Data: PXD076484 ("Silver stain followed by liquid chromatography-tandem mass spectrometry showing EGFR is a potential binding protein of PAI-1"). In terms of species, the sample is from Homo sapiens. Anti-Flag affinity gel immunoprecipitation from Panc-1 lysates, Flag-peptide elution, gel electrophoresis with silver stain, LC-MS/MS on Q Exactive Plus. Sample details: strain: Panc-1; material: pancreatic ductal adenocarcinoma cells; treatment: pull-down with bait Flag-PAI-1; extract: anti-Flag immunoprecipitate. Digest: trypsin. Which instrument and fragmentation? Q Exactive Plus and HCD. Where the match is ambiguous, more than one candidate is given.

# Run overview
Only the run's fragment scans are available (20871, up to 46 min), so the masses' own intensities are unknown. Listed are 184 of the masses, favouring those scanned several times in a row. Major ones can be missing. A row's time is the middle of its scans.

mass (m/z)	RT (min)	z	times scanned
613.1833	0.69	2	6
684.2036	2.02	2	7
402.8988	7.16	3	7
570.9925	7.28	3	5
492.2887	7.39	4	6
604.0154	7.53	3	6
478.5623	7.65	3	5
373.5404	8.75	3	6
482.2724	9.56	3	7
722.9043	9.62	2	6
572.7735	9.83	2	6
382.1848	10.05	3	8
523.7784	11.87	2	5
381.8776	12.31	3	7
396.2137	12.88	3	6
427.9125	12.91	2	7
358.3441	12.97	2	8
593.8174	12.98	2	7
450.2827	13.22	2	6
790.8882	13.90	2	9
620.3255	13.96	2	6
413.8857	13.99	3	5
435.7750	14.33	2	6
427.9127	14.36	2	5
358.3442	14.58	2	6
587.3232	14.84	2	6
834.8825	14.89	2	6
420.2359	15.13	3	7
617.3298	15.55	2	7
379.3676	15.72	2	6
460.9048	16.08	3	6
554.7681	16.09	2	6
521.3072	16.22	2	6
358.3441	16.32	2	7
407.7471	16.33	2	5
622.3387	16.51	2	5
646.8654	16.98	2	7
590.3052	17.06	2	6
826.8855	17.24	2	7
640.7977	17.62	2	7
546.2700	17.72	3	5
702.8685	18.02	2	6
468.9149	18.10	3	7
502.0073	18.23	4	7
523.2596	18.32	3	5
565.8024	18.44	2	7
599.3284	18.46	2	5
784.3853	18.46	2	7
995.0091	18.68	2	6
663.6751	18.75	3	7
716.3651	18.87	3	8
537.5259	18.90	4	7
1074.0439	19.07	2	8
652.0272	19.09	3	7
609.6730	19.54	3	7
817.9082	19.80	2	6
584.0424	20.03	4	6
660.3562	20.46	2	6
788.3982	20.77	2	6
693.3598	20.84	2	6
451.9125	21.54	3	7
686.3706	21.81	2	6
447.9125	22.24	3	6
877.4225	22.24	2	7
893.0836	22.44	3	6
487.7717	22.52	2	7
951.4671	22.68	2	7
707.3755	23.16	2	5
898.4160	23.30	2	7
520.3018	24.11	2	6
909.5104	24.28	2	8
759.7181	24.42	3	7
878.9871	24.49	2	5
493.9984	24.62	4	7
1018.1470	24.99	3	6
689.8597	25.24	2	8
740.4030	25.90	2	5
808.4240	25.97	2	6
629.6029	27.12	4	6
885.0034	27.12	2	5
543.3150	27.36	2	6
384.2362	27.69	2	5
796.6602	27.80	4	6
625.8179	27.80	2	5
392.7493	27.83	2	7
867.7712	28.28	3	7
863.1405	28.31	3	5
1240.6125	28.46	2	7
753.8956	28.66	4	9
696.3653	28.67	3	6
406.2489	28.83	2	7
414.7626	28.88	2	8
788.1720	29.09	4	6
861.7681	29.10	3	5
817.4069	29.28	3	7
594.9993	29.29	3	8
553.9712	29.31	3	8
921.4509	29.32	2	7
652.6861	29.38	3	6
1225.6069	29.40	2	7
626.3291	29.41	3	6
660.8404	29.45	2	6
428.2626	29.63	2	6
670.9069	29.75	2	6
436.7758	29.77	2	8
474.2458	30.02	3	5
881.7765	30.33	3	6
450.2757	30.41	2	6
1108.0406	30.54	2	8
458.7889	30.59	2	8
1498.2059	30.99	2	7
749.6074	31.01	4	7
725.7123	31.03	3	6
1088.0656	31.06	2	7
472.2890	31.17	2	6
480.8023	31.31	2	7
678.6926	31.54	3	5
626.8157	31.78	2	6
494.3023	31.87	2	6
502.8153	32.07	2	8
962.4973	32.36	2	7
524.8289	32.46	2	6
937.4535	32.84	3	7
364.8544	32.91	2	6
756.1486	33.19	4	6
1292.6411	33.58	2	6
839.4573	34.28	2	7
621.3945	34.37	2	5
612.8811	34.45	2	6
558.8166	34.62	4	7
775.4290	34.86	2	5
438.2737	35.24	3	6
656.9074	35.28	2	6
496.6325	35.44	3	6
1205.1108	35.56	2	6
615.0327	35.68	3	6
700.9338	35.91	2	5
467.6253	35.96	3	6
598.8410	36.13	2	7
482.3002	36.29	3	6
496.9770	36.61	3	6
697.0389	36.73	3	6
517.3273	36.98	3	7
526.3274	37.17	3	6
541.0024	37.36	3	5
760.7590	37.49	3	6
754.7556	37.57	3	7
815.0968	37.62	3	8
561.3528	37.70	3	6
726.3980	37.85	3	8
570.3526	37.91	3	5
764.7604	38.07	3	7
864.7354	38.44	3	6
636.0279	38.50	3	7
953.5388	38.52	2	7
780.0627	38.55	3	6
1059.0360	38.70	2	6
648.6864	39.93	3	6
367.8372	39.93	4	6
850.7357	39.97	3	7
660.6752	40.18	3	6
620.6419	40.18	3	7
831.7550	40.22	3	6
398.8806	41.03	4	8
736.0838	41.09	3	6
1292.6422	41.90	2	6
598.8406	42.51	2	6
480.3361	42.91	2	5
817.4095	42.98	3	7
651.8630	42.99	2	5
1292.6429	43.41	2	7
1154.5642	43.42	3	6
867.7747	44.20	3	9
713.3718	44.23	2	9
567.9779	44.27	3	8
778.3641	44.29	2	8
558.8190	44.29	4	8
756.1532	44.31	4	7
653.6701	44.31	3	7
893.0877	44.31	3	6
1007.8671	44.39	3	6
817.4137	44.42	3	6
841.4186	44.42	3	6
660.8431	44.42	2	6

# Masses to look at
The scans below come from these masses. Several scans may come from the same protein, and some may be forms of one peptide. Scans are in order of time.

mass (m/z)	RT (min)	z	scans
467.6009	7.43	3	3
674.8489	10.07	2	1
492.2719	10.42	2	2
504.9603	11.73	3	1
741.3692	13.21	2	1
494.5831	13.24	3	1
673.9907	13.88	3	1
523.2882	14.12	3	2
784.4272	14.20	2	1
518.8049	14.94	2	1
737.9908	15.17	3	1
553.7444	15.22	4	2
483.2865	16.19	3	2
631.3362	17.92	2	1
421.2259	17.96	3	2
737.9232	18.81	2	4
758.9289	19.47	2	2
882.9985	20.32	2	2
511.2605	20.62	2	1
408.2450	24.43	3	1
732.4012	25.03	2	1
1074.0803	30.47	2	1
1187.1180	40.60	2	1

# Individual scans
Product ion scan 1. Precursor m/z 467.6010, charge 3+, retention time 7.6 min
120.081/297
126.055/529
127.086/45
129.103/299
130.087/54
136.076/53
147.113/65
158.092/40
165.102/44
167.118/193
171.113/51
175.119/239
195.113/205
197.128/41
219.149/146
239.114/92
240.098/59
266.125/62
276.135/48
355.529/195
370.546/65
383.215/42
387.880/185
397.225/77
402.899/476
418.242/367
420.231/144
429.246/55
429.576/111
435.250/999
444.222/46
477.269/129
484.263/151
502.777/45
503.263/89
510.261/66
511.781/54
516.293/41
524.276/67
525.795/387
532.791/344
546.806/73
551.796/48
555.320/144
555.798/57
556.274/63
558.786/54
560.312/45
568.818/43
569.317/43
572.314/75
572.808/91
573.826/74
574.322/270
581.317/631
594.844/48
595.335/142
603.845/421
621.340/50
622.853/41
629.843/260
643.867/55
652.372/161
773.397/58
Matched peaks: none
Suggested sequence: no confident match

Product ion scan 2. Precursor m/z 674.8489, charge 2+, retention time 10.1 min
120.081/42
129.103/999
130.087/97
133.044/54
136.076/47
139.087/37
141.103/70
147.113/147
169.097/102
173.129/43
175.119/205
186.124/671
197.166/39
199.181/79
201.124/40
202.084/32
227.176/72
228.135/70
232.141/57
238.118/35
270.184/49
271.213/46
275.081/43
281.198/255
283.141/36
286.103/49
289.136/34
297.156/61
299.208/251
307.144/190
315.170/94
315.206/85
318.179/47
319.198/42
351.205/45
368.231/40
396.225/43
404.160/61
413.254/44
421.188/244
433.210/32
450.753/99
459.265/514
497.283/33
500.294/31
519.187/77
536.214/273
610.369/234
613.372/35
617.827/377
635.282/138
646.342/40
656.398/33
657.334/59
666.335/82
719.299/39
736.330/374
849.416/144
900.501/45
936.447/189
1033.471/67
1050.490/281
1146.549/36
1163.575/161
Matched peaks:
y1 +K: 147.113
y2 +C(+57.02): 307.144
y3 +N: 421.188
y4 +D: 536.214
y5 +V: 635.282
y6 +T: 736.330
y7 +I: 849.416
y8 +S: 936.447
y9 +N: 1050.490
y10 +I: 1163.575
y11++ +K: 646.342
b2 +GK: 186.124
b3 +I: 299.208
b4 +N: 413.254
b6 +SI: 613.372
y1-H2O: 129.103
y1-NH3: 130.087
y2-H2O: 289.136
y3-NH3: 404.160
y4-NH3: 519.187
y6-NH3: 719.299
y9-NH3: 1033.471
y10-NH3: 1146.549
b2-NH3: 169.097
b3-H2O: 281.198
b4-NH3: 396.225
a3: 271.213
precursor-NH3++: 666.335
SI-CO internal: 173.129
SI internal: 201.124
NS internal: 202.084
IN internal: 228.135
NC(+57.02) internal: 275.081
INS-H2O internal: 297.156
INS internal: 315.170
immonium C(cam): 133.044
Suggested sequence: GKINSITVDNC(+57.02)K (99%)
Source protein: Adenylyl cyclase-associated protein 1 (CAP1, Q01518)

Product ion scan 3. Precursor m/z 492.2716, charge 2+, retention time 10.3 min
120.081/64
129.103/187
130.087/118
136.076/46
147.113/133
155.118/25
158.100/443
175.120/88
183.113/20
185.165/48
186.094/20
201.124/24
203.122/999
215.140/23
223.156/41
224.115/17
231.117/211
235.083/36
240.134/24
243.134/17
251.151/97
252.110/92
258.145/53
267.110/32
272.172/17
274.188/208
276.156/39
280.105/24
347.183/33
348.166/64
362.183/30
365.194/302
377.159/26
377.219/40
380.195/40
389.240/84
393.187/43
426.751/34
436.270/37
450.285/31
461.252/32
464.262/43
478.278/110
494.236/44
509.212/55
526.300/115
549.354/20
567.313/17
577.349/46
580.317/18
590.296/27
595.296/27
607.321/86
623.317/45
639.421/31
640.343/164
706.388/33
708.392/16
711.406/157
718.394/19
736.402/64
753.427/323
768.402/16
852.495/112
Matched peaks:
y1 +K: 147.113
y2 +E: 276.156
y3 +L: 389.240
y4 +H: 526.300
y5 +N: 640.343
y6 +I: 753.427
y6++: 377.219
y7 +V: 852.495
y7++: 426.751
b2 +MV: 231.117
b6: 708.392
y1-H2O: 129.103
y1-NH3: 130.087
y2-H2O: 258.145
y5-NH3: 623.317
y6-NH3: 736.402
a2: 203.122
LE-CO internal: 215.140
HL-CO internal: 223.156
NH-CO internal: 224.115
LE internal: 243.134
HL internal: 251.151
NH internal: 252.110
HLE-H2O internal: 362.183
INH internal: 365.194
HLE internal: 380.195
VINH internal: 464.262
INHL internal: 478.278
NHLE internal: 494.236
Suggested sequence: MVINHLEK (99%)
Source protein: T-complex protein 1 subunit theta (CCT8, P50990)

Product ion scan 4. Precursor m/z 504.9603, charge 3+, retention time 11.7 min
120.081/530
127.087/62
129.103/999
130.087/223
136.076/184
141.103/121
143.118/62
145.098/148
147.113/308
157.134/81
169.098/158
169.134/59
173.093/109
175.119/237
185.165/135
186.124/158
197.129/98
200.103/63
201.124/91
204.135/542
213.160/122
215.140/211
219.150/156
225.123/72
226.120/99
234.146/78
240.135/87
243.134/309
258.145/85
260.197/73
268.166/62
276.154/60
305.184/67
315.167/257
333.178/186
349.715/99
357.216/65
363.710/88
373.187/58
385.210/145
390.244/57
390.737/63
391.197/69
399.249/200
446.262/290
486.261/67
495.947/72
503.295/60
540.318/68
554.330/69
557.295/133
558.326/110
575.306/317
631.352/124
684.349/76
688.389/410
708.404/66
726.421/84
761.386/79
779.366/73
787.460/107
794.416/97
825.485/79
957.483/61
Matched peaks:
y1 +K: 147.113
y2 +G: 204.135
y3 +E: 333.178
y4 +L: 446.262
y5 +E: 575.306
y6 +L: 688.389
y7 +V: 787.460
b2 +AT: 173.093
b5 +KKE: 558.326
b7 +PA: 726.421
b7++: 363.710
b8 +V: 825.485
y1-H2O: 129.103
y1-NH3: 130.087
y2-H2O: 186.124
y3-H2O: 315.167
y5-H2O: 557.295
b5-H2O: 540.318
b7-H2O: 708.404
a2: 145.098
PAV internal: 268.166
Suggested sequence: ATKKEPAVLELEGK (99%)
Source protein: Adenylyl cyclase-associated protein 1 (CAP1, Q01518)
Probable second peptide in the scan: VPNDKYYGAQTVR/3 at m/z 504.26, with y1 175.119, b2 197.129, y4 503.295, y6 631.352, y7 794.416, y8 957.483

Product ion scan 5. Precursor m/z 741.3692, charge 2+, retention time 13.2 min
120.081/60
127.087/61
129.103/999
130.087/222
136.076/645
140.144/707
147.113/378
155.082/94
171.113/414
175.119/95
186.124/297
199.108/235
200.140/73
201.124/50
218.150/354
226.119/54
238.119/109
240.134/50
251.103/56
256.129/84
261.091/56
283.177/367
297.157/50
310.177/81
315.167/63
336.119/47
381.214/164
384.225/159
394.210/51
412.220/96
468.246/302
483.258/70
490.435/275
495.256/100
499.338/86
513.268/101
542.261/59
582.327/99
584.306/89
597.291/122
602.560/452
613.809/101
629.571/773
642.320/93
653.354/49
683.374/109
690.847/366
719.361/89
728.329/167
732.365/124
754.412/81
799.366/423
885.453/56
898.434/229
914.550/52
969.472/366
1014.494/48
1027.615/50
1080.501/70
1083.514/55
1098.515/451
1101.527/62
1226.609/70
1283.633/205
Matched peaks:
y1 +K: 147.113
y2 +A: 218.150
y3 +Y: 381.214
y4 +S: 468.246
y5 +E: 597.291
y6 +M: 728.329
y7 +A: 799.366
y8 +V: 898.434
y9 +A: 969.472
y10 +E: 1098.515
y11 +K: 1226.609
y11++: 613.809
y12 +G: 1283.633
y12++: 642.320
y13++ +P: 690.847
b2 +TP: 199.108
b3 +G: 256.129
b4 +K: 384.225
b5 +E: 513.268
b6 +A: 584.306
b7 +V: 683.374
b8 +A: 754.412
b9 +M: 885.453
b10 +E: 1014.494
b11 +S: 1101.527
y1-H2O: 129.103
y1-NH3: 130.087
y2-H2O: 200.140
y2-NH3: 201.124
y10-H2O: 1080.501
b3-H2O: 238.119
b5-H2O: 495.256
b11-H2O: 1083.514
b11-H2O++: 542.261
a2: 171.113
precursor-H2O++: 732.365
PG-CO internal: 127.087
PG internal: 155.082
GK internal: 186.124
SY internal: 251.103
ME internal: 261.091
PGK internal: 283.177
GKE-H2O internal: 297.157
GKE internal: 315.167
PGKE internal: 412.220
PGKEA internal: 483.258
PGKEAV internal: 582.327
immonium Y: 136.076
Suggested sequence: TPGKEAVAMESYAK (99%)
Source protein: T-complex protein 1 subunit beta (CCT2, P78371)

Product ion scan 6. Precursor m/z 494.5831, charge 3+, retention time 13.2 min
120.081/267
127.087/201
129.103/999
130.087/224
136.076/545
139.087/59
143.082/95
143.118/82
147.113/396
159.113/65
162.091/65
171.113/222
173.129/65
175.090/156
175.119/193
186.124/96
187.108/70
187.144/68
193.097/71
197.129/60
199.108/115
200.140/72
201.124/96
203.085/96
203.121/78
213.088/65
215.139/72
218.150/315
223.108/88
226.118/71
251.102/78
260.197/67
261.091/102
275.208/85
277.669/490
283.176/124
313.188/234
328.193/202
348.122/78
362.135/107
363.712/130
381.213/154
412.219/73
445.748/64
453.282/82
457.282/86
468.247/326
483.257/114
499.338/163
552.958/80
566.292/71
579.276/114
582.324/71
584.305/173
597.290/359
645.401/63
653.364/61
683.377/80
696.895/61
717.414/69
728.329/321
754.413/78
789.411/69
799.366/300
The same neutral mass as scan 5, at another charge and at about the same time. Shared peaks include scan 5's b8, y1, y2, y3, y4, y5, y6 and y7.
Matched peaks:
y1 +K: 147.113
y2 +A: 218.150
y3 +Y: 381.213
y4 +S: 468.247
y5 +E: 597.290
y6 +M: 728.329
y7 +A: 799.366
b2 +TP: 199.108
b6: 584.305
b7 +V: 683.377
b8 +A: 754.413
y1-H2O: 129.103
y1-NH3: 130.087
y2-H2O: 200.140
y2-NH3: 201.124
y5-H2O: 579.276
b6-H2O: 566.292
a2: 171.113
PGK internal: 283.176
MES internal: 348.122
PGKE internal: 412.219
PGKEA internal: 483.257
PGKEAV internal: 582.324
immonium Y: 136.076
Suggested sequence: TPGKEAVAMESYAK (99%)
Source protein: T-complex protein 1 subunit beta (CCT2, P78371)

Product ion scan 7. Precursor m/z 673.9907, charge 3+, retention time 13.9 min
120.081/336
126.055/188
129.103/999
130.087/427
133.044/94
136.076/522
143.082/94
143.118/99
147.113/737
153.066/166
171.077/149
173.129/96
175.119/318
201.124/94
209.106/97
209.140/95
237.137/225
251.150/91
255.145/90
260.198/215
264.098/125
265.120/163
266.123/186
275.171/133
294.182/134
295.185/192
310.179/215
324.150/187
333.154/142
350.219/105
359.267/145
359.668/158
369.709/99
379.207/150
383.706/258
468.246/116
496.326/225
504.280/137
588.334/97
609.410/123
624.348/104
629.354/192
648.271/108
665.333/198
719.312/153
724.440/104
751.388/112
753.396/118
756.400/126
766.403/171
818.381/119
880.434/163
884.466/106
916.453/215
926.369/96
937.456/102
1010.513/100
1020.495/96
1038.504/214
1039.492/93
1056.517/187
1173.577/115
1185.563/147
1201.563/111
Matched peaks:
y1 +K: 147.113
y2 +L: 260.198
y3 +V: 359.267
y4 +H: 496.326
y5 +I: 609.410
y6 +D: 724.440
y7 +C(+57.02): 884.466
y9 +GD: 1056.517
y10 +E: 1185.563
b1 +(+42.01)-Q: 171.077
b5++: 333.154
y1-H2O: 129.103
y1-NH3: 130.087
y9-H2O: 1038.504
y9-NH3: 1039.492
y16-H2O++: 916.453
b5-NH3: 648.271
b5-H2O++: 324.150
b6-NH3: 719.312
b6-H2O++: 359.668
b7-NH3: 818.381
a1: 143.082
IHV internal: 350.219
immonium C(cam): 133.044
Suggested sequence: (+42.01)-QQTQHAVEGDC(+57.02)DIHVLK (85%)
Source protein: Alpha-2-HS-glycoprotein (AHSG, P12763, Bos taurus), a common contaminant

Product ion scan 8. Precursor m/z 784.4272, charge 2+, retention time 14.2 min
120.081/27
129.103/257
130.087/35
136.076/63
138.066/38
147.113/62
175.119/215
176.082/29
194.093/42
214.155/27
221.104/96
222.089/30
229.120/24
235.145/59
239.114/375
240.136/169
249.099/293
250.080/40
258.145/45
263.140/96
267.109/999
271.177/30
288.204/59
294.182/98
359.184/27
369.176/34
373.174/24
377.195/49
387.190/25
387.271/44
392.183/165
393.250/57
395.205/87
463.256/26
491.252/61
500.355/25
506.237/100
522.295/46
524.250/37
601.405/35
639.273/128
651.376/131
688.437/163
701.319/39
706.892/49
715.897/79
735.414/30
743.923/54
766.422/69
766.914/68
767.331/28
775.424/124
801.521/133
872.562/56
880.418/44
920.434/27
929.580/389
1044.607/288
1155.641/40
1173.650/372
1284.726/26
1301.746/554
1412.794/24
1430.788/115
Matched peaks:
y1 +R: 175.119
y2 +L: 288.204
y3 +V: 387.271
y4 +I: 500.355
y5 +T: 601.405
y6 +S: 688.437
y7 +I: 801.521
y8 +A: 872.562
y9 +G: 929.580
y10 +D: 1044.607
y11 +E: 1173.650
y12 +K: 1301.746
y12++: 651.376
y13 +E: 1430.788
y13++: 715.897
b2 +HE: 267.109
b3 +K: 395.205
b4 +E: 524.250
b5 +D: 639.273
b7 +GA: 767.331
b8 +I: 880.418
y2-NH3: 271.177
y11-H2O: 1155.641
y12-NH3: 1284.726
y13-H2O++: 706.892
b2-H2O: 249.099
b3-H2O: 377.195
b4-H2O: 506.237
a2: 239.114
precursor-H2O++: 775.424
EK-H2O internal: 240.136
EK internal: 258.145
EKE-H2O internal: 369.176
KED internal: 373.174
EKE internal: 387.190
Suggested sequence: HEKEDGAISTIVLR (99%)
Source protein: T-complex protein 1 subunit theta (CCT8, P50990)

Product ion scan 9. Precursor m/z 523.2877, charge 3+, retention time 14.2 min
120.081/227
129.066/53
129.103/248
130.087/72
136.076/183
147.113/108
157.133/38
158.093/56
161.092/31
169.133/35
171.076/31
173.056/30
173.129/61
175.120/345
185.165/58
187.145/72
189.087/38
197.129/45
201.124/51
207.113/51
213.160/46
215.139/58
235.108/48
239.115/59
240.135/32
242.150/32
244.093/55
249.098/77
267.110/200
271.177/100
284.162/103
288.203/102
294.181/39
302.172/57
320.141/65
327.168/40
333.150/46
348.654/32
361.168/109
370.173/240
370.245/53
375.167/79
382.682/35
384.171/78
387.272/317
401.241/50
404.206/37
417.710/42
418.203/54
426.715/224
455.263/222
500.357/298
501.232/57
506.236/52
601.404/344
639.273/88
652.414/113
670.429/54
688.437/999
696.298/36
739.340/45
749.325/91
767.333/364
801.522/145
Same neutral mass as scan 8, in a different charge state and at about the same time. The peaks in common include scan 8's b7, y1, y2, y3, y4, y5, y6 and y7.
Matched peaks:
y1 +R: 175.120
y2 +L: 288.203
y3 +V: 387.272
y4 +I: 500.357
y5 +T: 601.404
y6 +S: 688.437
y7 +I: 801.522
b2 +HE: 267.110
b5 +KED: 639.273
b5++: 320.141
b6 +G: 696.298
b6++: 348.654
b7 +A: 767.333
b7++: 384.171
y1-NH3: 158.093
y2-NH3: 271.177
y3-NH3: 370.245
y6-H2O: 670.429
b2-H2O: 249.098
b4-H2O: 506.236
b7-H2O: 749.325
b7-H2O++: 375.167
a2: 239.115
a7: 739.340
GA internal: 129.066
ST-CO internal: 161.092
ST-H2O internal: 171.076
DG internal: 173.056
IS-CO internal: 173.129
IV-CO internal: 185.165
TI-CO internal: 187.145
ST internal: 189.087
TI-H2O internal: 197.129
IS internal: 201.124
IV internal: 213.160
TI internal: 215.139
GAI internal: 242.150
DGA internal: 244.093
IST-H2O internal: 284.162
IST internal: 302.172
STIV internal: 401.241
Suggested sequence: HEKEDGAISTIVLR (99%)
Source protein: T-complex protein 1 subunit theta (CCT8, P50990)

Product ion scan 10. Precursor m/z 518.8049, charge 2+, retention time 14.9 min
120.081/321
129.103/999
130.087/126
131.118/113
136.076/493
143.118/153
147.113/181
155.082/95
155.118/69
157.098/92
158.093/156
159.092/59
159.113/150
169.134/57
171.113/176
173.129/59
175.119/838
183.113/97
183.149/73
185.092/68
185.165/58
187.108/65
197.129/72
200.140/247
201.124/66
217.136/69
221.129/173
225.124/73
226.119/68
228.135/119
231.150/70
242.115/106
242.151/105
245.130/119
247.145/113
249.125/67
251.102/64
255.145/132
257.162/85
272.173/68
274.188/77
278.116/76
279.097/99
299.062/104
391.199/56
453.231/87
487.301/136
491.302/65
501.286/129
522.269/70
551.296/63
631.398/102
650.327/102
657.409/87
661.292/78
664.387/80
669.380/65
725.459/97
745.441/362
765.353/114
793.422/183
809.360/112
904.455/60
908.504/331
Matched peaks:
y1 +R: 175.119
y2 +V: 274.188
y5 +IML: 631.398
y6 +N: 745.441
y7 +Y: 908.504
y1-NH3: 158.093
y2-NH3: 257.162
b4-H2O: 501.286
YNI internal: 391.199
immonium Y: 136.076
Suggested sequence: KYNIMLVR (99%)
Source protein: T-complex protein 1 subunit theta (CCT8, P50990)

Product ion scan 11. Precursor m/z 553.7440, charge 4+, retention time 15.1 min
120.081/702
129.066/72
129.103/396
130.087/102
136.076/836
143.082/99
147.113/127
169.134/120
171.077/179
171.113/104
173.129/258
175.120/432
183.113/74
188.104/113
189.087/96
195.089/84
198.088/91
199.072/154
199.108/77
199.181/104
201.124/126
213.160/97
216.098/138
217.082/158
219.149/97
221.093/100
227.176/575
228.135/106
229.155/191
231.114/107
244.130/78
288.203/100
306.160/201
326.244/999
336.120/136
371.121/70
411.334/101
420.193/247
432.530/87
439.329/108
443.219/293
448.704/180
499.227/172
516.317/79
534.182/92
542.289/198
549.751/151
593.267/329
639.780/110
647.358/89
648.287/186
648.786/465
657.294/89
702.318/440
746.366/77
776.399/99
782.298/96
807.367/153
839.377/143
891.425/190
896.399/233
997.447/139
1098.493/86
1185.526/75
Matched peaks:
y1 +R: 175.120
y2 +M: 306.160
y3 +H: 443.219
y4 +V: 542.289
y5 +C(+57.02): 702.318
y6 +H: 839.377
y6++: 420.193
y7 +G: 896.399
y7++: 448.704
y8 +T: 997.447
y8++: 499.227
y9 +T: 1098.493
y9++: 549.751
y10 +S: 1185.526
y10++: 593.267
y11++ +Q: 657.294
b2 +YG: 221.093
b3 +D: 336.120
y11-H2O++: 648.287
y11-NH3++: 648.786
b5-H2O: 534.182
b7-H2O: 782.298
ST-H2O internal: 171.077
TV-CO internal: 173.129
TV-H2O internal: 183.113
ST internal: 189.087
GH internal: 195.089
SE-H2O internal: 199.072
TV internal: 201.124
SE internal: 217.082
VQ internal: 228.135
immonium F: 120.081
immonium Y: 136.076
Suggested sequence: YGDSEFTVQSTTGHC(+57.02)VHMR (99%)
Source protein: Heterogeneous nuclear ribonucleoprotein F (HNRNPF, P52597)
Probable second peptide in the scan: NTDEMVELR/2 at m/z 553.76, with b2 216.098, y2 288.203, y4 516.317, y5 647.358, y6 776.399, y7 891.425

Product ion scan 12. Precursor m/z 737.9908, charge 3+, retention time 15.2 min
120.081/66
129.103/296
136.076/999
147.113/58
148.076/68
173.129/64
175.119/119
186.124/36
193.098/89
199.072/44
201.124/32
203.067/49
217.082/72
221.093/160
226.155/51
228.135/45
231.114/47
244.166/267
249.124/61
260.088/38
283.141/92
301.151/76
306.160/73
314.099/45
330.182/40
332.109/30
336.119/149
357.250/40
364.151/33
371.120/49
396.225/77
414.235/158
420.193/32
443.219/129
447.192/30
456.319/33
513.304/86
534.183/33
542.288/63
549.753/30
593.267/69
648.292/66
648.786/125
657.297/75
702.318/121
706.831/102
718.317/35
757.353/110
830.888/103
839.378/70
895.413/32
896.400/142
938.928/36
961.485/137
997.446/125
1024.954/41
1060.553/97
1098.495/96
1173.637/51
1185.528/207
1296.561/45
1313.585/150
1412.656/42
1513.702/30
Same neutral mass as scan 11, at another charge and at about the same time. Shared peaks include scan 11's y6++, y7, y8, y9, y9++, y10, y10++ and y11++.
Matched peaks:
y1 +R: 175.119
y2 +M: 306.160
y3 +H: 443.219
y4 +V: 542.288
y5 +C(+57.02): 702.318
y6 +H: 839.378
y6++: 420.193
y7 +G: 896.400
y8 +T: 997.446
y9 +T: 1098.495
y9++: 549.753
y10 +S: 1185.528
y10++: 593.267
y11 +Q: 1313.585
y11++: 657.297
y12 +V: 1412.656
y12++: 706.831
y13 +T: 1513.702
y13++: 757.353
y14++ +F: 830.888
y15++ +E: 895.413
y16++ +S: 938.928
y18++ +GD: 1024.954
b2 +YG: 221.093
b3 +D: 336.119
y11-NH3: 1296.561
y11-H2O++: 648.292
y11-NH3++: 648.786
b5-H2O: 534.183
a2: 193.098
TV-CO internal: 173.129
SE-H2O internal: 199.072
TV internal: 201.124
DS internal: 203.067
SE internal: 217.082
VQ internal: 228.135
FT-H2O internal: 231.114
FT internal: 249.124
GDS internal: 260.088
DSE-H2O internal: 314.099
DSE internal: 332.109
SEF internal: 364.151
immonium F: 120.081
immonium Y: 136.076
Suggested sequence: YGDSEFTVQSTTGHC(+57.02)VHMR (99%)
Source protein: Heterogeneous nuclear ribonucleoprotein F (HNRNPF, P52597)
Probable second peptide in the scan: DGKLVSESSDVLPK/2 at m/z 737.39, with y1 147.113, y2 244.166, b3 301.151, y3 357.250, b4 414.235, y4 456.319, b5 513.304, y9 961.485, y10 1060.553, y11 1173.637

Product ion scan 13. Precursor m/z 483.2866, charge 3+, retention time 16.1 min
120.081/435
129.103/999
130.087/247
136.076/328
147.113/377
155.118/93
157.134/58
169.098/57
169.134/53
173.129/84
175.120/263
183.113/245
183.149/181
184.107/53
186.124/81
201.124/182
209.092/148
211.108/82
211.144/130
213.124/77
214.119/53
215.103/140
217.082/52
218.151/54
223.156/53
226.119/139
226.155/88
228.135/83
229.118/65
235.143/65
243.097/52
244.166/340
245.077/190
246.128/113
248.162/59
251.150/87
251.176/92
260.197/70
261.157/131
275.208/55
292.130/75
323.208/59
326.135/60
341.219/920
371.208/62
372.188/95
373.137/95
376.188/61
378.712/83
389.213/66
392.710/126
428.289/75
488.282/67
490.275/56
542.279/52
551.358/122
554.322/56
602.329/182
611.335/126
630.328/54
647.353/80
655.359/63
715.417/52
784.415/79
Matched peaks:
y1 +K: 147.113
y2 +P: 244.166
y3 +P: 341.219
y5 +PL: 551.358
b5: 647.353
b6 +H: 784.415
b6++: 392.710
b9++ +IPL: 554.322
y1-H2O: 129.103
y1-NH3: 130.087
y2-H2O: 226.155
y3-H2O: 323.208
b2-NH3: 226.119
b5-NH3: 630.328
immonium Y: 136.076
Suggested sequence: NKYQIHIPLPPK (99%)
Source protein: 26S proteasome regulatory subunit 7 (PSMC2, P35998)
Probable second peptide in the scan: EVDEQMLNVQNK/3 at m/z 482.90, with b2 229.118, y2 261.157, y3 389.213, y4 488.282, y5 602.329, y6 715.417

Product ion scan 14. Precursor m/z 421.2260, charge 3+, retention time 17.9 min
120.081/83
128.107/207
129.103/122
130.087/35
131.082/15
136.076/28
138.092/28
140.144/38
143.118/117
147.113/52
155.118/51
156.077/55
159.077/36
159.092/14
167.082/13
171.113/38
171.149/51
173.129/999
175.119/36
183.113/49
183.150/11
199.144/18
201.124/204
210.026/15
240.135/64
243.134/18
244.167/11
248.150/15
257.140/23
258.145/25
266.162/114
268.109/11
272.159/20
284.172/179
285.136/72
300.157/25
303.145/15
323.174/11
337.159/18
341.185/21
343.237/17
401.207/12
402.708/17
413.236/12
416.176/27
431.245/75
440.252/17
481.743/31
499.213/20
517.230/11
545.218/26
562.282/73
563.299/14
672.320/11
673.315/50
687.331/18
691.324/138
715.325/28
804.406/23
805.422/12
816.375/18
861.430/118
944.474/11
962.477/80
Matched peaks:
y1 +K: 147.113
y2 +H: 284.172
y3 +F: 431.245
y4 +M: 562.282
y5 +E: 691.324
y6 +I: 804.406
y6++: 402.708
y7 +G: 861.430
y8 +T: 962.477
y8++: 481.743
b2 +TV: 201.124
y1-H2O: 129.103
y1-NH3: 130.087
y2-H2O: 266.162
y5-H2O: 673.315
y5-H2O++: 337.159
y8-H2O: 944.474
b2-H2O: 183.113
b5-H2O: 440.252
a2: 173.129
TG-CO internal: 131.082
GI-CO internal: 143.118
TG internal: 159.077
GI internal: 171.113
VV-CO internal: 171.149
VV internal: 199.144
VTG-H2O internal: 240.135
IE internal: 243.134
FH-CO internal: 257.140
VTG internal: 258.145
TGI internal: 272.159
FH internal: 285.136
GIE internal: 300.157
TGIE internal: 401.207
MFH internal: 416.176
EMFH internal: 545.218
immonium F: 120.081
Suggested sequence: TVVTGIEMFHK (99%)
Source protein: Elongation factor Tu, mitochondrial (TUFM, P49411)

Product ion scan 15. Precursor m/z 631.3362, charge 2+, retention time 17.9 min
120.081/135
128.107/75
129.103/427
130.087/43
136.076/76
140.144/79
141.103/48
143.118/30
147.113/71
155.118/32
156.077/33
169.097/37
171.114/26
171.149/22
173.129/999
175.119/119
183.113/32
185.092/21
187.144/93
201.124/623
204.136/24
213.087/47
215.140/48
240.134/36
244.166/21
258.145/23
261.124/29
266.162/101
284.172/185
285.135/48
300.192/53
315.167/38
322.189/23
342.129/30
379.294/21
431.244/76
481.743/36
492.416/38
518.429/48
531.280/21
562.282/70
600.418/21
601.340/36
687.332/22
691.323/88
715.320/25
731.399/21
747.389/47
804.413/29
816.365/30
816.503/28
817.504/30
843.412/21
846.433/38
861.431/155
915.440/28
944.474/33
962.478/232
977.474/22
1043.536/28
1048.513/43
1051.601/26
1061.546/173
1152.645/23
The same neutral mass as scan 14, at another charge and at about the same time. Shared peaks include scan 14's y2, y3, y4, y5, y6, y7, y8 and y8++.
Matched peaks:
y1 +K: 147.113
y2 +H: 284.172
y3 +F: 431.244
y4 +M: 562.282
y5 +E: 691.323
y6 +I: 804.413
y7 +G: 861.431
y8 +T: 962.478
y8++: 481.743
y9 +V: 1061.546
y9++: 531.280
b2 +TV: 201.124
b3 +V: 300.192
y1-H2O: 129.103
y1-NH3: 130.087
y2-H2O: 266.162
y7-H2O: 843.412
y8-H2O: 944.474
y9-H2O: 1043.536
b2-H2O: 183.113
a2: 173.129
GI-CO internal: 143.118
GI internal: 171.114
VTG-H2O internal: 240.134
VTG internal: 258.145
FH internal: 285.135
immonium F: 120.081
Suggested sequence: TVVTGIEMFHK (99%)
Source protein: Elongation factor Tu, mitochondrial (TUFM, P49411)

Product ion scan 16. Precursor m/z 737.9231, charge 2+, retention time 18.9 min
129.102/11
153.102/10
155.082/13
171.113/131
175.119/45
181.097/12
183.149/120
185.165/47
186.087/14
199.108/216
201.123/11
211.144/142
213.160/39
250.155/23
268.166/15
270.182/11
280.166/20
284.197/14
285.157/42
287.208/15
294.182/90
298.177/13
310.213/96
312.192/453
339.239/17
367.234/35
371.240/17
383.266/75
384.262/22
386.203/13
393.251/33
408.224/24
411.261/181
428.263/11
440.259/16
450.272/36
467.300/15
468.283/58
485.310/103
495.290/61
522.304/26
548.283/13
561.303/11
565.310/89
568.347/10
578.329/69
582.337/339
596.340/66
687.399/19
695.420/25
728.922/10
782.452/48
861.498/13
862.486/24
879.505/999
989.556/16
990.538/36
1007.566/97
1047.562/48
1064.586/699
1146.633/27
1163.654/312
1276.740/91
Matched peaks:
y1 +R: 175.119
y3 +PV: 371.240
y4 +G: 428.263
y6 +PG: 582.337
y7 +I: 695.420
y8 +S: 782.452
y9 +P: 879.505
y9++: 440.259
y10 +Q: 1007.566
y11 +G: 1064.586
y12 +V: 1163.654
y13 +I: 1276.740
y14++ +P: 687.399
b2 +TP: 199.108
b3 +I: 312.192
b4 +V: 411.261
b5 +G: 468.283
b6 +Q: 596.340
y6-NH3: 565.310
y9-H2O: 861.498
y9-NH3: 862.486
y10-H2O: 989.556
y10-NH3: 990.538
y11-NH3: 1047.562
y12-NH3: 1146.633
b2-H2O: 181.097
b3-H2O: 294.182
b4-H2O: 393.251
b5-H2O: 450.272
b6-H2O: 578.329
a2: 171.113
a3: 284.197
a4: 383.266
a6: 568.347
precursor-H2O++: 728.922
PG internal: 155.082
PI-CO internal: 183.149
IV-CO internal: 185.165
GQ internal: 186.087
SI internal: 201.123
PI internal: 211.144
IV internal: 213.160
IPG internal: 268.166
IVG internal: 270.182
PSI-H2O internal: 280.166
VGQ internal: 285.157
PSI internal: 298.177
PIV internal: 310.213
PIVG internal: 367.234
PGGPV internal: 408.224
PIVGQ internal: 495.290
Suggested sequence: TPIVGQPSIPGGPVR (99%)
Source protein: Alpha-2-HS-glycoprotein (AHSG, P12763, Bos taurus), a common contaminant

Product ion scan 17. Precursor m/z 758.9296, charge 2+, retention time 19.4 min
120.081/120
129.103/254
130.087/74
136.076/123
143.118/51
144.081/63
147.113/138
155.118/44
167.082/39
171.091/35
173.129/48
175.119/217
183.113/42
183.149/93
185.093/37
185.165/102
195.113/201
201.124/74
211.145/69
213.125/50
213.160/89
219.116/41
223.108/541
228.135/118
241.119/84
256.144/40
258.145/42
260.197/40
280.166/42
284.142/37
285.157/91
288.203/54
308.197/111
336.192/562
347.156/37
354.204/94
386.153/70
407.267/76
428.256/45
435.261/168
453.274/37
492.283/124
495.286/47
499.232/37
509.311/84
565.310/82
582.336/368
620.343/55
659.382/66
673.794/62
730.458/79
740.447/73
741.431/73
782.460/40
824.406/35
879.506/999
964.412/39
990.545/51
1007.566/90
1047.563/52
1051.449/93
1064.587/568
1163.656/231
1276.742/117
Against scan 16, the neutral mass is about 42.01 Da heavier. The peaks in common include scan 16's y1, y6, y8, y9, y10, y11, y12 and y13. Shifted by that mass: scan 16's b2 to 241.119, b3 to 354.204, b4 to 453.274.
Matched peaks:
y1 +R: 175.119
y6: 582.336
y8 +SI: 782.460
y9 +P: 879.506
y10 +Q: 1007.566
y11 +G: 1064.587
y12 +V: 1163.656
y13 +I: 1276.742
b2 +(+42.01)-TP: 241.119
b3 +I: 354.204
b4 +V: 453.274
y6-NH3: 565.310
y10-NH3: 990.545
y10-H2O++: 495.286
y11-NH3: 1047.563
b2-H2O: 223.108
b3-H2O: 336.192
b4-H2O: 435.261
b5-H2O: 492.283
b6-H2O: 620.343
a2: 213.125
PS-H2O internal: 167.082
SI-CO internal: 173.129
SI-H2O internal: 183.113
PI-CO internal: 183.149
PS internal: 185.093
IV-CO internal: 185.165
SI internal: 201.124
PI internal: 211.145
IV internal: 213.160
VGQ internal: 285.157
Suggested sequence: (+42.01)-TPIVGQPSIPGGPVR (70%)
Source protein: Alpha-2-HS-glycoprotein (AHSG, P12763, Bos taurus), a common contaminant, if the peptide is right

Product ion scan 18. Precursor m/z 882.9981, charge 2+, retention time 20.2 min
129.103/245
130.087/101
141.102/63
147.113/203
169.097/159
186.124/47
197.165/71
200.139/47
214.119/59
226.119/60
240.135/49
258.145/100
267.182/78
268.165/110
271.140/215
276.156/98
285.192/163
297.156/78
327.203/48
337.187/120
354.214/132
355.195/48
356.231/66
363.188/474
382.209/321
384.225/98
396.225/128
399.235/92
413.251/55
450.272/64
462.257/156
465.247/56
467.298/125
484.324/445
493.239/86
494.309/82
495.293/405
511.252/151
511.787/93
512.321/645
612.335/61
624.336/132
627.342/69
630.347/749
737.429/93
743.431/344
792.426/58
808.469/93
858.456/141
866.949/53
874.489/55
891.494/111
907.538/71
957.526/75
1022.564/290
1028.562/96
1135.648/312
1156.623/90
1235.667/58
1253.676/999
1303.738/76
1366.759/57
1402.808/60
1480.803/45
Matched peaks:
y1 +K: 147.113
y2 +E: 276.156
y3 +S: 363.188
y4 +V: 462.257
y6 +PA: 630.347
y7 +L: 743.431
y8 +D: 858.456
y9 +V: 957.526
y10 +A: 1028.562
y12 +GA: 1156.623
y13 +P: 1253.676
y13++: 627.342
y14 +L: 1366.759
y15 +N: 1480.803
b2 +KG: 186.124
b3 +V: 285.192
b4 +N: 399.235
b5 +L: 512.321
b8 +PGA: 737.429
b9 +A: 808.469
b10 +V: 907.538
b11 +D: 1022.564
b11++: 511.787
b12 +L: 1135.648
b14 +PA: 1303.738
b15 +V: 1402.808
y1-H2O: 129.103
y1-NH3: 130.087
y2-H2O: 258.145
y6-H2O: 612.335
y13-H2O: 1235.667
b2-NH3: 169.097
b3-H2O: 267.182
b3-NH3: 268.165
b4-NH3: 382.209
b5-H2O: 494.309
b5-NH3: 495.293
b9-NH3++: 396.225
a5: 484.324
precursor-NH3++: 874.489
VN internal: 214.119
PGA internal: 226.119
GVN internal: 271.140
PGAA internal: 297.156
VNL internal: 327.203
PAVS internal: 355.195
GVNL internal: 384.225
PGAAVD internal: 511.252
Suggested sequence: KGVNLPGAAVDLPAVSEK (99%)
Source protein: Pyruvate kinase PKM (PKM, P14618)

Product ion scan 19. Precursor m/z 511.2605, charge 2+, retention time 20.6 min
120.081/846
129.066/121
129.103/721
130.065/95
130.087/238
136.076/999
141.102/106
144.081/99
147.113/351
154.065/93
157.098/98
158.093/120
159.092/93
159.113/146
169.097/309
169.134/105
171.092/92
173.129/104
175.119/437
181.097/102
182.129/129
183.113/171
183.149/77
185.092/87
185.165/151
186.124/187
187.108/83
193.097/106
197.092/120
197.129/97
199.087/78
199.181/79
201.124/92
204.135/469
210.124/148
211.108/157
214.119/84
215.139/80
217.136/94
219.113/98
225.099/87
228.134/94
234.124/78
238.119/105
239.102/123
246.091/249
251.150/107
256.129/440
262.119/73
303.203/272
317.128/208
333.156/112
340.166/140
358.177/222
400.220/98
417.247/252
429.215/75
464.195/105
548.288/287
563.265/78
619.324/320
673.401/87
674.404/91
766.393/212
Matched peaks:
y1 +K: 147.113
y2 +G: 204.135
y3 +V: 303.203
y4 +N: 417.247
y5 +M: 548.288
y6 +A: 619.324
y7 +F: 766.393
b2 +(+42.01)-VN: 256.129
y1-H2O: 129.103
y1-NH3: 130.087
y2-H2O: 186.124
y2-NH3: 187.108
y4-NH3: 400.220
b2-H2O: 238.119
b2-NH3: 239.102
a2: 228.134
AMN internal: 317.128
NFA internal: 333.156
NFAM internal: 464.195
immonium F: 120.081
Suggested sequence: (+42.01)-VNFAMNVGK (85%)
Source protein: Pyruvate kinase PKM (PKM, P14618)

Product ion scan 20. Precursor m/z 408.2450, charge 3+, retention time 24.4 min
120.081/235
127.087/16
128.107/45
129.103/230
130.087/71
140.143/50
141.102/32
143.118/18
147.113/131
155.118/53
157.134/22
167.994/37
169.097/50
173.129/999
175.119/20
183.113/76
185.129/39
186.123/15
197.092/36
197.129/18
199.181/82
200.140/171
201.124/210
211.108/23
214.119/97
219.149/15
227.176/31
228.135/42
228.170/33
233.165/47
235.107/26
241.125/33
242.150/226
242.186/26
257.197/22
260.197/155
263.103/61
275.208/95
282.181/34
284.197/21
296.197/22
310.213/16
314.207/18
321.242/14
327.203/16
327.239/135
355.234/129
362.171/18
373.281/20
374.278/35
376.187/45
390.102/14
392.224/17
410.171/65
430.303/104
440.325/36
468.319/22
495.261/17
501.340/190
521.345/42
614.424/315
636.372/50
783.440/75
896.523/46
Matched peaks:
y1 +K: 147.113
y2 +K: 275.208
y3 +V: 374.278
y4 +F: 521.345
y5 +D: 636.372
y6 +F: 783.440
y6++: 392.224
y7 +L: 896.523
b2 +VN: 214.119
b3 +I: 327.203
y1-H2O: 129.103
y1-NH3: 130.087
y2-H2O: 257.197
b2-NH3: 197.092
a2: 186.123
immonium F: 120.081
Suggested sequence: VNILFDFVKK (99%)
Source protein: Eukaryotic translation initiation factor 5 (EIF5, P55010)

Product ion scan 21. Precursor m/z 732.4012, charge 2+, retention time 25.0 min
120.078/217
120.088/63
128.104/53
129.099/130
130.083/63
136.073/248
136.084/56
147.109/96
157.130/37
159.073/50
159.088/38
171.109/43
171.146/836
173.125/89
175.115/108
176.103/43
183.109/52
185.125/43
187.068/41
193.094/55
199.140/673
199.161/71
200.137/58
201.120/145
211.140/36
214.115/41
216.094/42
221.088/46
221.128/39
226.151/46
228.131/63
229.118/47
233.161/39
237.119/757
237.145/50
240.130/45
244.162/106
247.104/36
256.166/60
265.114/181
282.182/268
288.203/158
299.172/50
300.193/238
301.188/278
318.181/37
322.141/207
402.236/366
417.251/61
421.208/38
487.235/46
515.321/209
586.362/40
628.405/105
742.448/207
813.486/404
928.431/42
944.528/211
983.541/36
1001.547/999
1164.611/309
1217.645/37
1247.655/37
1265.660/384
Matched peaks:
y3 +GPK: 301.188
y4 +T: 402.236
y5 +L: 515.321
y6 +L: 628.405
y7 +N: 742.448
y8 +A: 813.486
y9 +M: 944.528
y10 +G: 1001.547
y11 +Y: 1164.611
y12 +T: 1265.660
b3 +VVT: 300.193
y10-H2O: 983.541
y12-H2O: 1247.655
b3-H2O: 282.182
ANL internal: 299.172
TYG internal: 322.141
VTYG internal: 421.208
Suggested sequence: VVTYGMANLLTGPK (99%)
Source protein: Synaptic vesicle membrane protein VAT-1 homolog (VAT1, Q99536)

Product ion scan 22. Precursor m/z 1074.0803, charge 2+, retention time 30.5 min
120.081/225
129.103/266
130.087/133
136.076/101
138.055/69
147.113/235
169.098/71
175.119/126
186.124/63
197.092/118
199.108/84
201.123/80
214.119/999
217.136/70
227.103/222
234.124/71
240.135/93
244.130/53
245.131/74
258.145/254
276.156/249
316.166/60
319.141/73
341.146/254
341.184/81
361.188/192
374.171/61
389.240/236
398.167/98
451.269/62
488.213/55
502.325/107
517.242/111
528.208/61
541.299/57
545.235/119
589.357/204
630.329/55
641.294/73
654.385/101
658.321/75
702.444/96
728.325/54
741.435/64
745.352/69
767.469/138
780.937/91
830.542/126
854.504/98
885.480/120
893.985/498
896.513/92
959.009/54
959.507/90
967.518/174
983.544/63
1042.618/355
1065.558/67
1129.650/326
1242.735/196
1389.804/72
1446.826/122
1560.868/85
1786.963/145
Matched peaks:
y1 +K: 147.113
y2 +E: 276.156
y3 +L: 389.240
y4 +L: 502.325
y5 +S: 589.357
y6 +L: 702.444
y7 +K: 830.542
y9 +PD: 1042.618
y10 +S: 1129.650
y11 +L: 1242.735
y12 +F: 1389.804
y13 +G: 1446.826
y14 +N: 1560.868
y14++: 780.937
y16 +PE: 1786.963
y16++: 893.985
y17++ +F: 967.518
b2 +VN: 214.119
b3 +F: 361.188
y1-H2O: 129.103
y1-NH3: 130.087
y2-H2O: 258.145
y16-NH3++: 885.480
y17-NH3++: 959.009
b2-NH3: 197.092
a2: 186.124
precursor-NH3++: 1065.558
PE-CO internal: 199.108
LS internal: 201.123
FP-CO internal: 217.136
PE internal: 227.103
DK internal: 244.130
FP internal: 245.131
NGF internal: 319.141
PEN internal: 341.146
PDK internal: 341.184
FPE internal: 374.171
PENG internal: 398.167
NFPE internal: 488.213
PDKLS internal: 541.299
PENGF internal: 545.235
PDKLSL internal: 654.385
PENGFL internal: 658.321
immonium F: 120.081
y17-NH3++ iso1: 959.507
Suggested sequence: VNFPENGFLSPDKLSLLEK (99%)
Source protein: DnaJ homolog subfamily A member 1 (DNAJA1, P31689)

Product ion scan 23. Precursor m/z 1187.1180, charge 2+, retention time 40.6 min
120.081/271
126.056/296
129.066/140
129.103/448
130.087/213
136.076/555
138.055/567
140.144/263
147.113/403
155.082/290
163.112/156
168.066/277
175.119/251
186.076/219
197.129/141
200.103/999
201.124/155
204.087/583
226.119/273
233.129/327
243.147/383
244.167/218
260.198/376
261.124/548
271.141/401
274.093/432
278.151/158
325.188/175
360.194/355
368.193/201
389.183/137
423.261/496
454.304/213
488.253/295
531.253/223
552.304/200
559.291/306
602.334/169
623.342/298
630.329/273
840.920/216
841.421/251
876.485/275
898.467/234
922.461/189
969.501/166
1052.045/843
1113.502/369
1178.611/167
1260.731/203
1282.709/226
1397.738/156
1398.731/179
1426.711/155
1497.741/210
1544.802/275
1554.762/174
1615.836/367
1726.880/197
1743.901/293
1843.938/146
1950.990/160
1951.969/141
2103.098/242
Matched peaks:
y1 +K: 147.113
y2 +L: 260.198
y3 +Y: 423.261
y4 +E: 552.304
y5 +A: 623.342
y8 +GPV: 876.485
y12: 1260.731
y13 +D(+21.98): 1397.738
y14 +F: 1544.802
y15 +A: 1615.836
y16 +Q: 1743.901
y19 +PYV: 2103.098
y19++: 1052.045
b2 +AG: 129.066
b3 +A: 200.103
b4 +A: 271.141
b5 +P: 368.193
b6 +Y: 531.253
b7 +V: 630.329
b11: 1113.502
b14 +SLL: 1426.711
b15 +A: 1497.741
b16 +G: 1554.762
y1-H2O: 129.103
y1-NH3: 130.087
y16-NH3: 1726.880
a4: 243.147
a7: 602.334
GP internal: 155.082
PV internal: 197.129
SL internal: 201.124
AGP internal: 226.119
PY-CO internal: 233.129
PY internal: 261.124
AGPV internal: 325.188
PYV internal: 360.194
PYVQ internal: 488.253
PYVQA internal: 559.291
immonium F: 120.081
immonium Y: 136.076
y13 iso1: 1398.731
Suggested sequence: AGAAPYVQAFDSLLAGPVAEYLK plus a sodium ion in place of a proton (+21.982 Da), site not determined (90%)
Source protein: Adenylyl cyclase-associated protein 1 (CAP1, Q01518)

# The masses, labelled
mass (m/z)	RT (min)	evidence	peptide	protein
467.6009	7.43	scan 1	not assigned	-
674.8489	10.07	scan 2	GKINSITVDNC(+57.02)K	CAP1
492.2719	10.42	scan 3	MVINHLEK	CCT8
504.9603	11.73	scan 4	ATKKEPAVLELEGK	CAP1
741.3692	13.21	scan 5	TPGKEAVAMESYAK	CCT2
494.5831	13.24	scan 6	TPGKEAVAMESYAK	CCT2
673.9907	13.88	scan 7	(+42.01)-QQTQHAVEGDC(+57.02)DIHVLK	AHSG of Bos taurus, a contaminant
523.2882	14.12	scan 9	HEKEDGAISTIVLR	CCT8
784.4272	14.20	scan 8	HEKEDGAISTIVLR	CCT8
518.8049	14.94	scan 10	KYNIMLVR	CCT8
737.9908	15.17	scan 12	YGDSEFTVQSTTGHC(+57.02)VHMR	HNRNPF
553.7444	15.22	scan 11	YGDSEFTVQSTTGHC(+57.02)VHMR	HNRNPF
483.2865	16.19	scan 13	NKYQIHIPLPPK	PSMC2
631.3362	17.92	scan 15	TVVTGIEMFHK	TUFM
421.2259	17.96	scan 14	TVVTGIEMFHK	TUFM
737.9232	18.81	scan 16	TPIVGQPSIPGGPVR	AHSG of Bos taurus, a contaminant
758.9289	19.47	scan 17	(+42.01)-TPIVGQPSIPGGPVR (uncertain)	AHSG of Bos taurus, a contaminant, if the peptide is right
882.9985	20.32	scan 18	KGVNLPGAAVDLPAVSEK	PKM
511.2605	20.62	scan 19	(+42.01)-VNFAMNVGK	PKM
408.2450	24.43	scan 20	VNILFDFVKK	EIF5
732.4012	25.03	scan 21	VVTYGMANLLTGPK	VAT1
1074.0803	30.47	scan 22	VNFPENGFLSPDKLSLLEK	DNAJA1
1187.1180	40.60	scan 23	AGAAPYVQAFDSLLAGPVAEYLK + a sodium ion in place of a proton (+21.982 Da) (site open)	CAP1

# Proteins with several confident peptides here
- Scans 2, 4 and 23: 3 peptides of Adenylyl cyclase-associated protein 1 (CAP1, Q01518). These scans cover residues 38-60, 314-327 and 365-376 of its 475 residues.
- Scans 3, 8, 9 and 10: 3 peptides of T-complex protein 1 subunit theta (CCT8, P50990). These scans cover residues 55-62, 307-314 and 365-378 of its 548 residues.
- Scans 7 and 16: 2 peptides of Alpha-2-HS-glycoprotein (AHSG, P12763, Bos taurus), a common contaminant. These scans cover residues 104-120 and 334-348 of its 359 residues. Scan 17 may belong here too.
- Scans 18 and 19: 2 peptides of Pyruvate kinase PKM (PKM, P14618). These scans cover residues 207-224 and 490-498 of its 531 residues.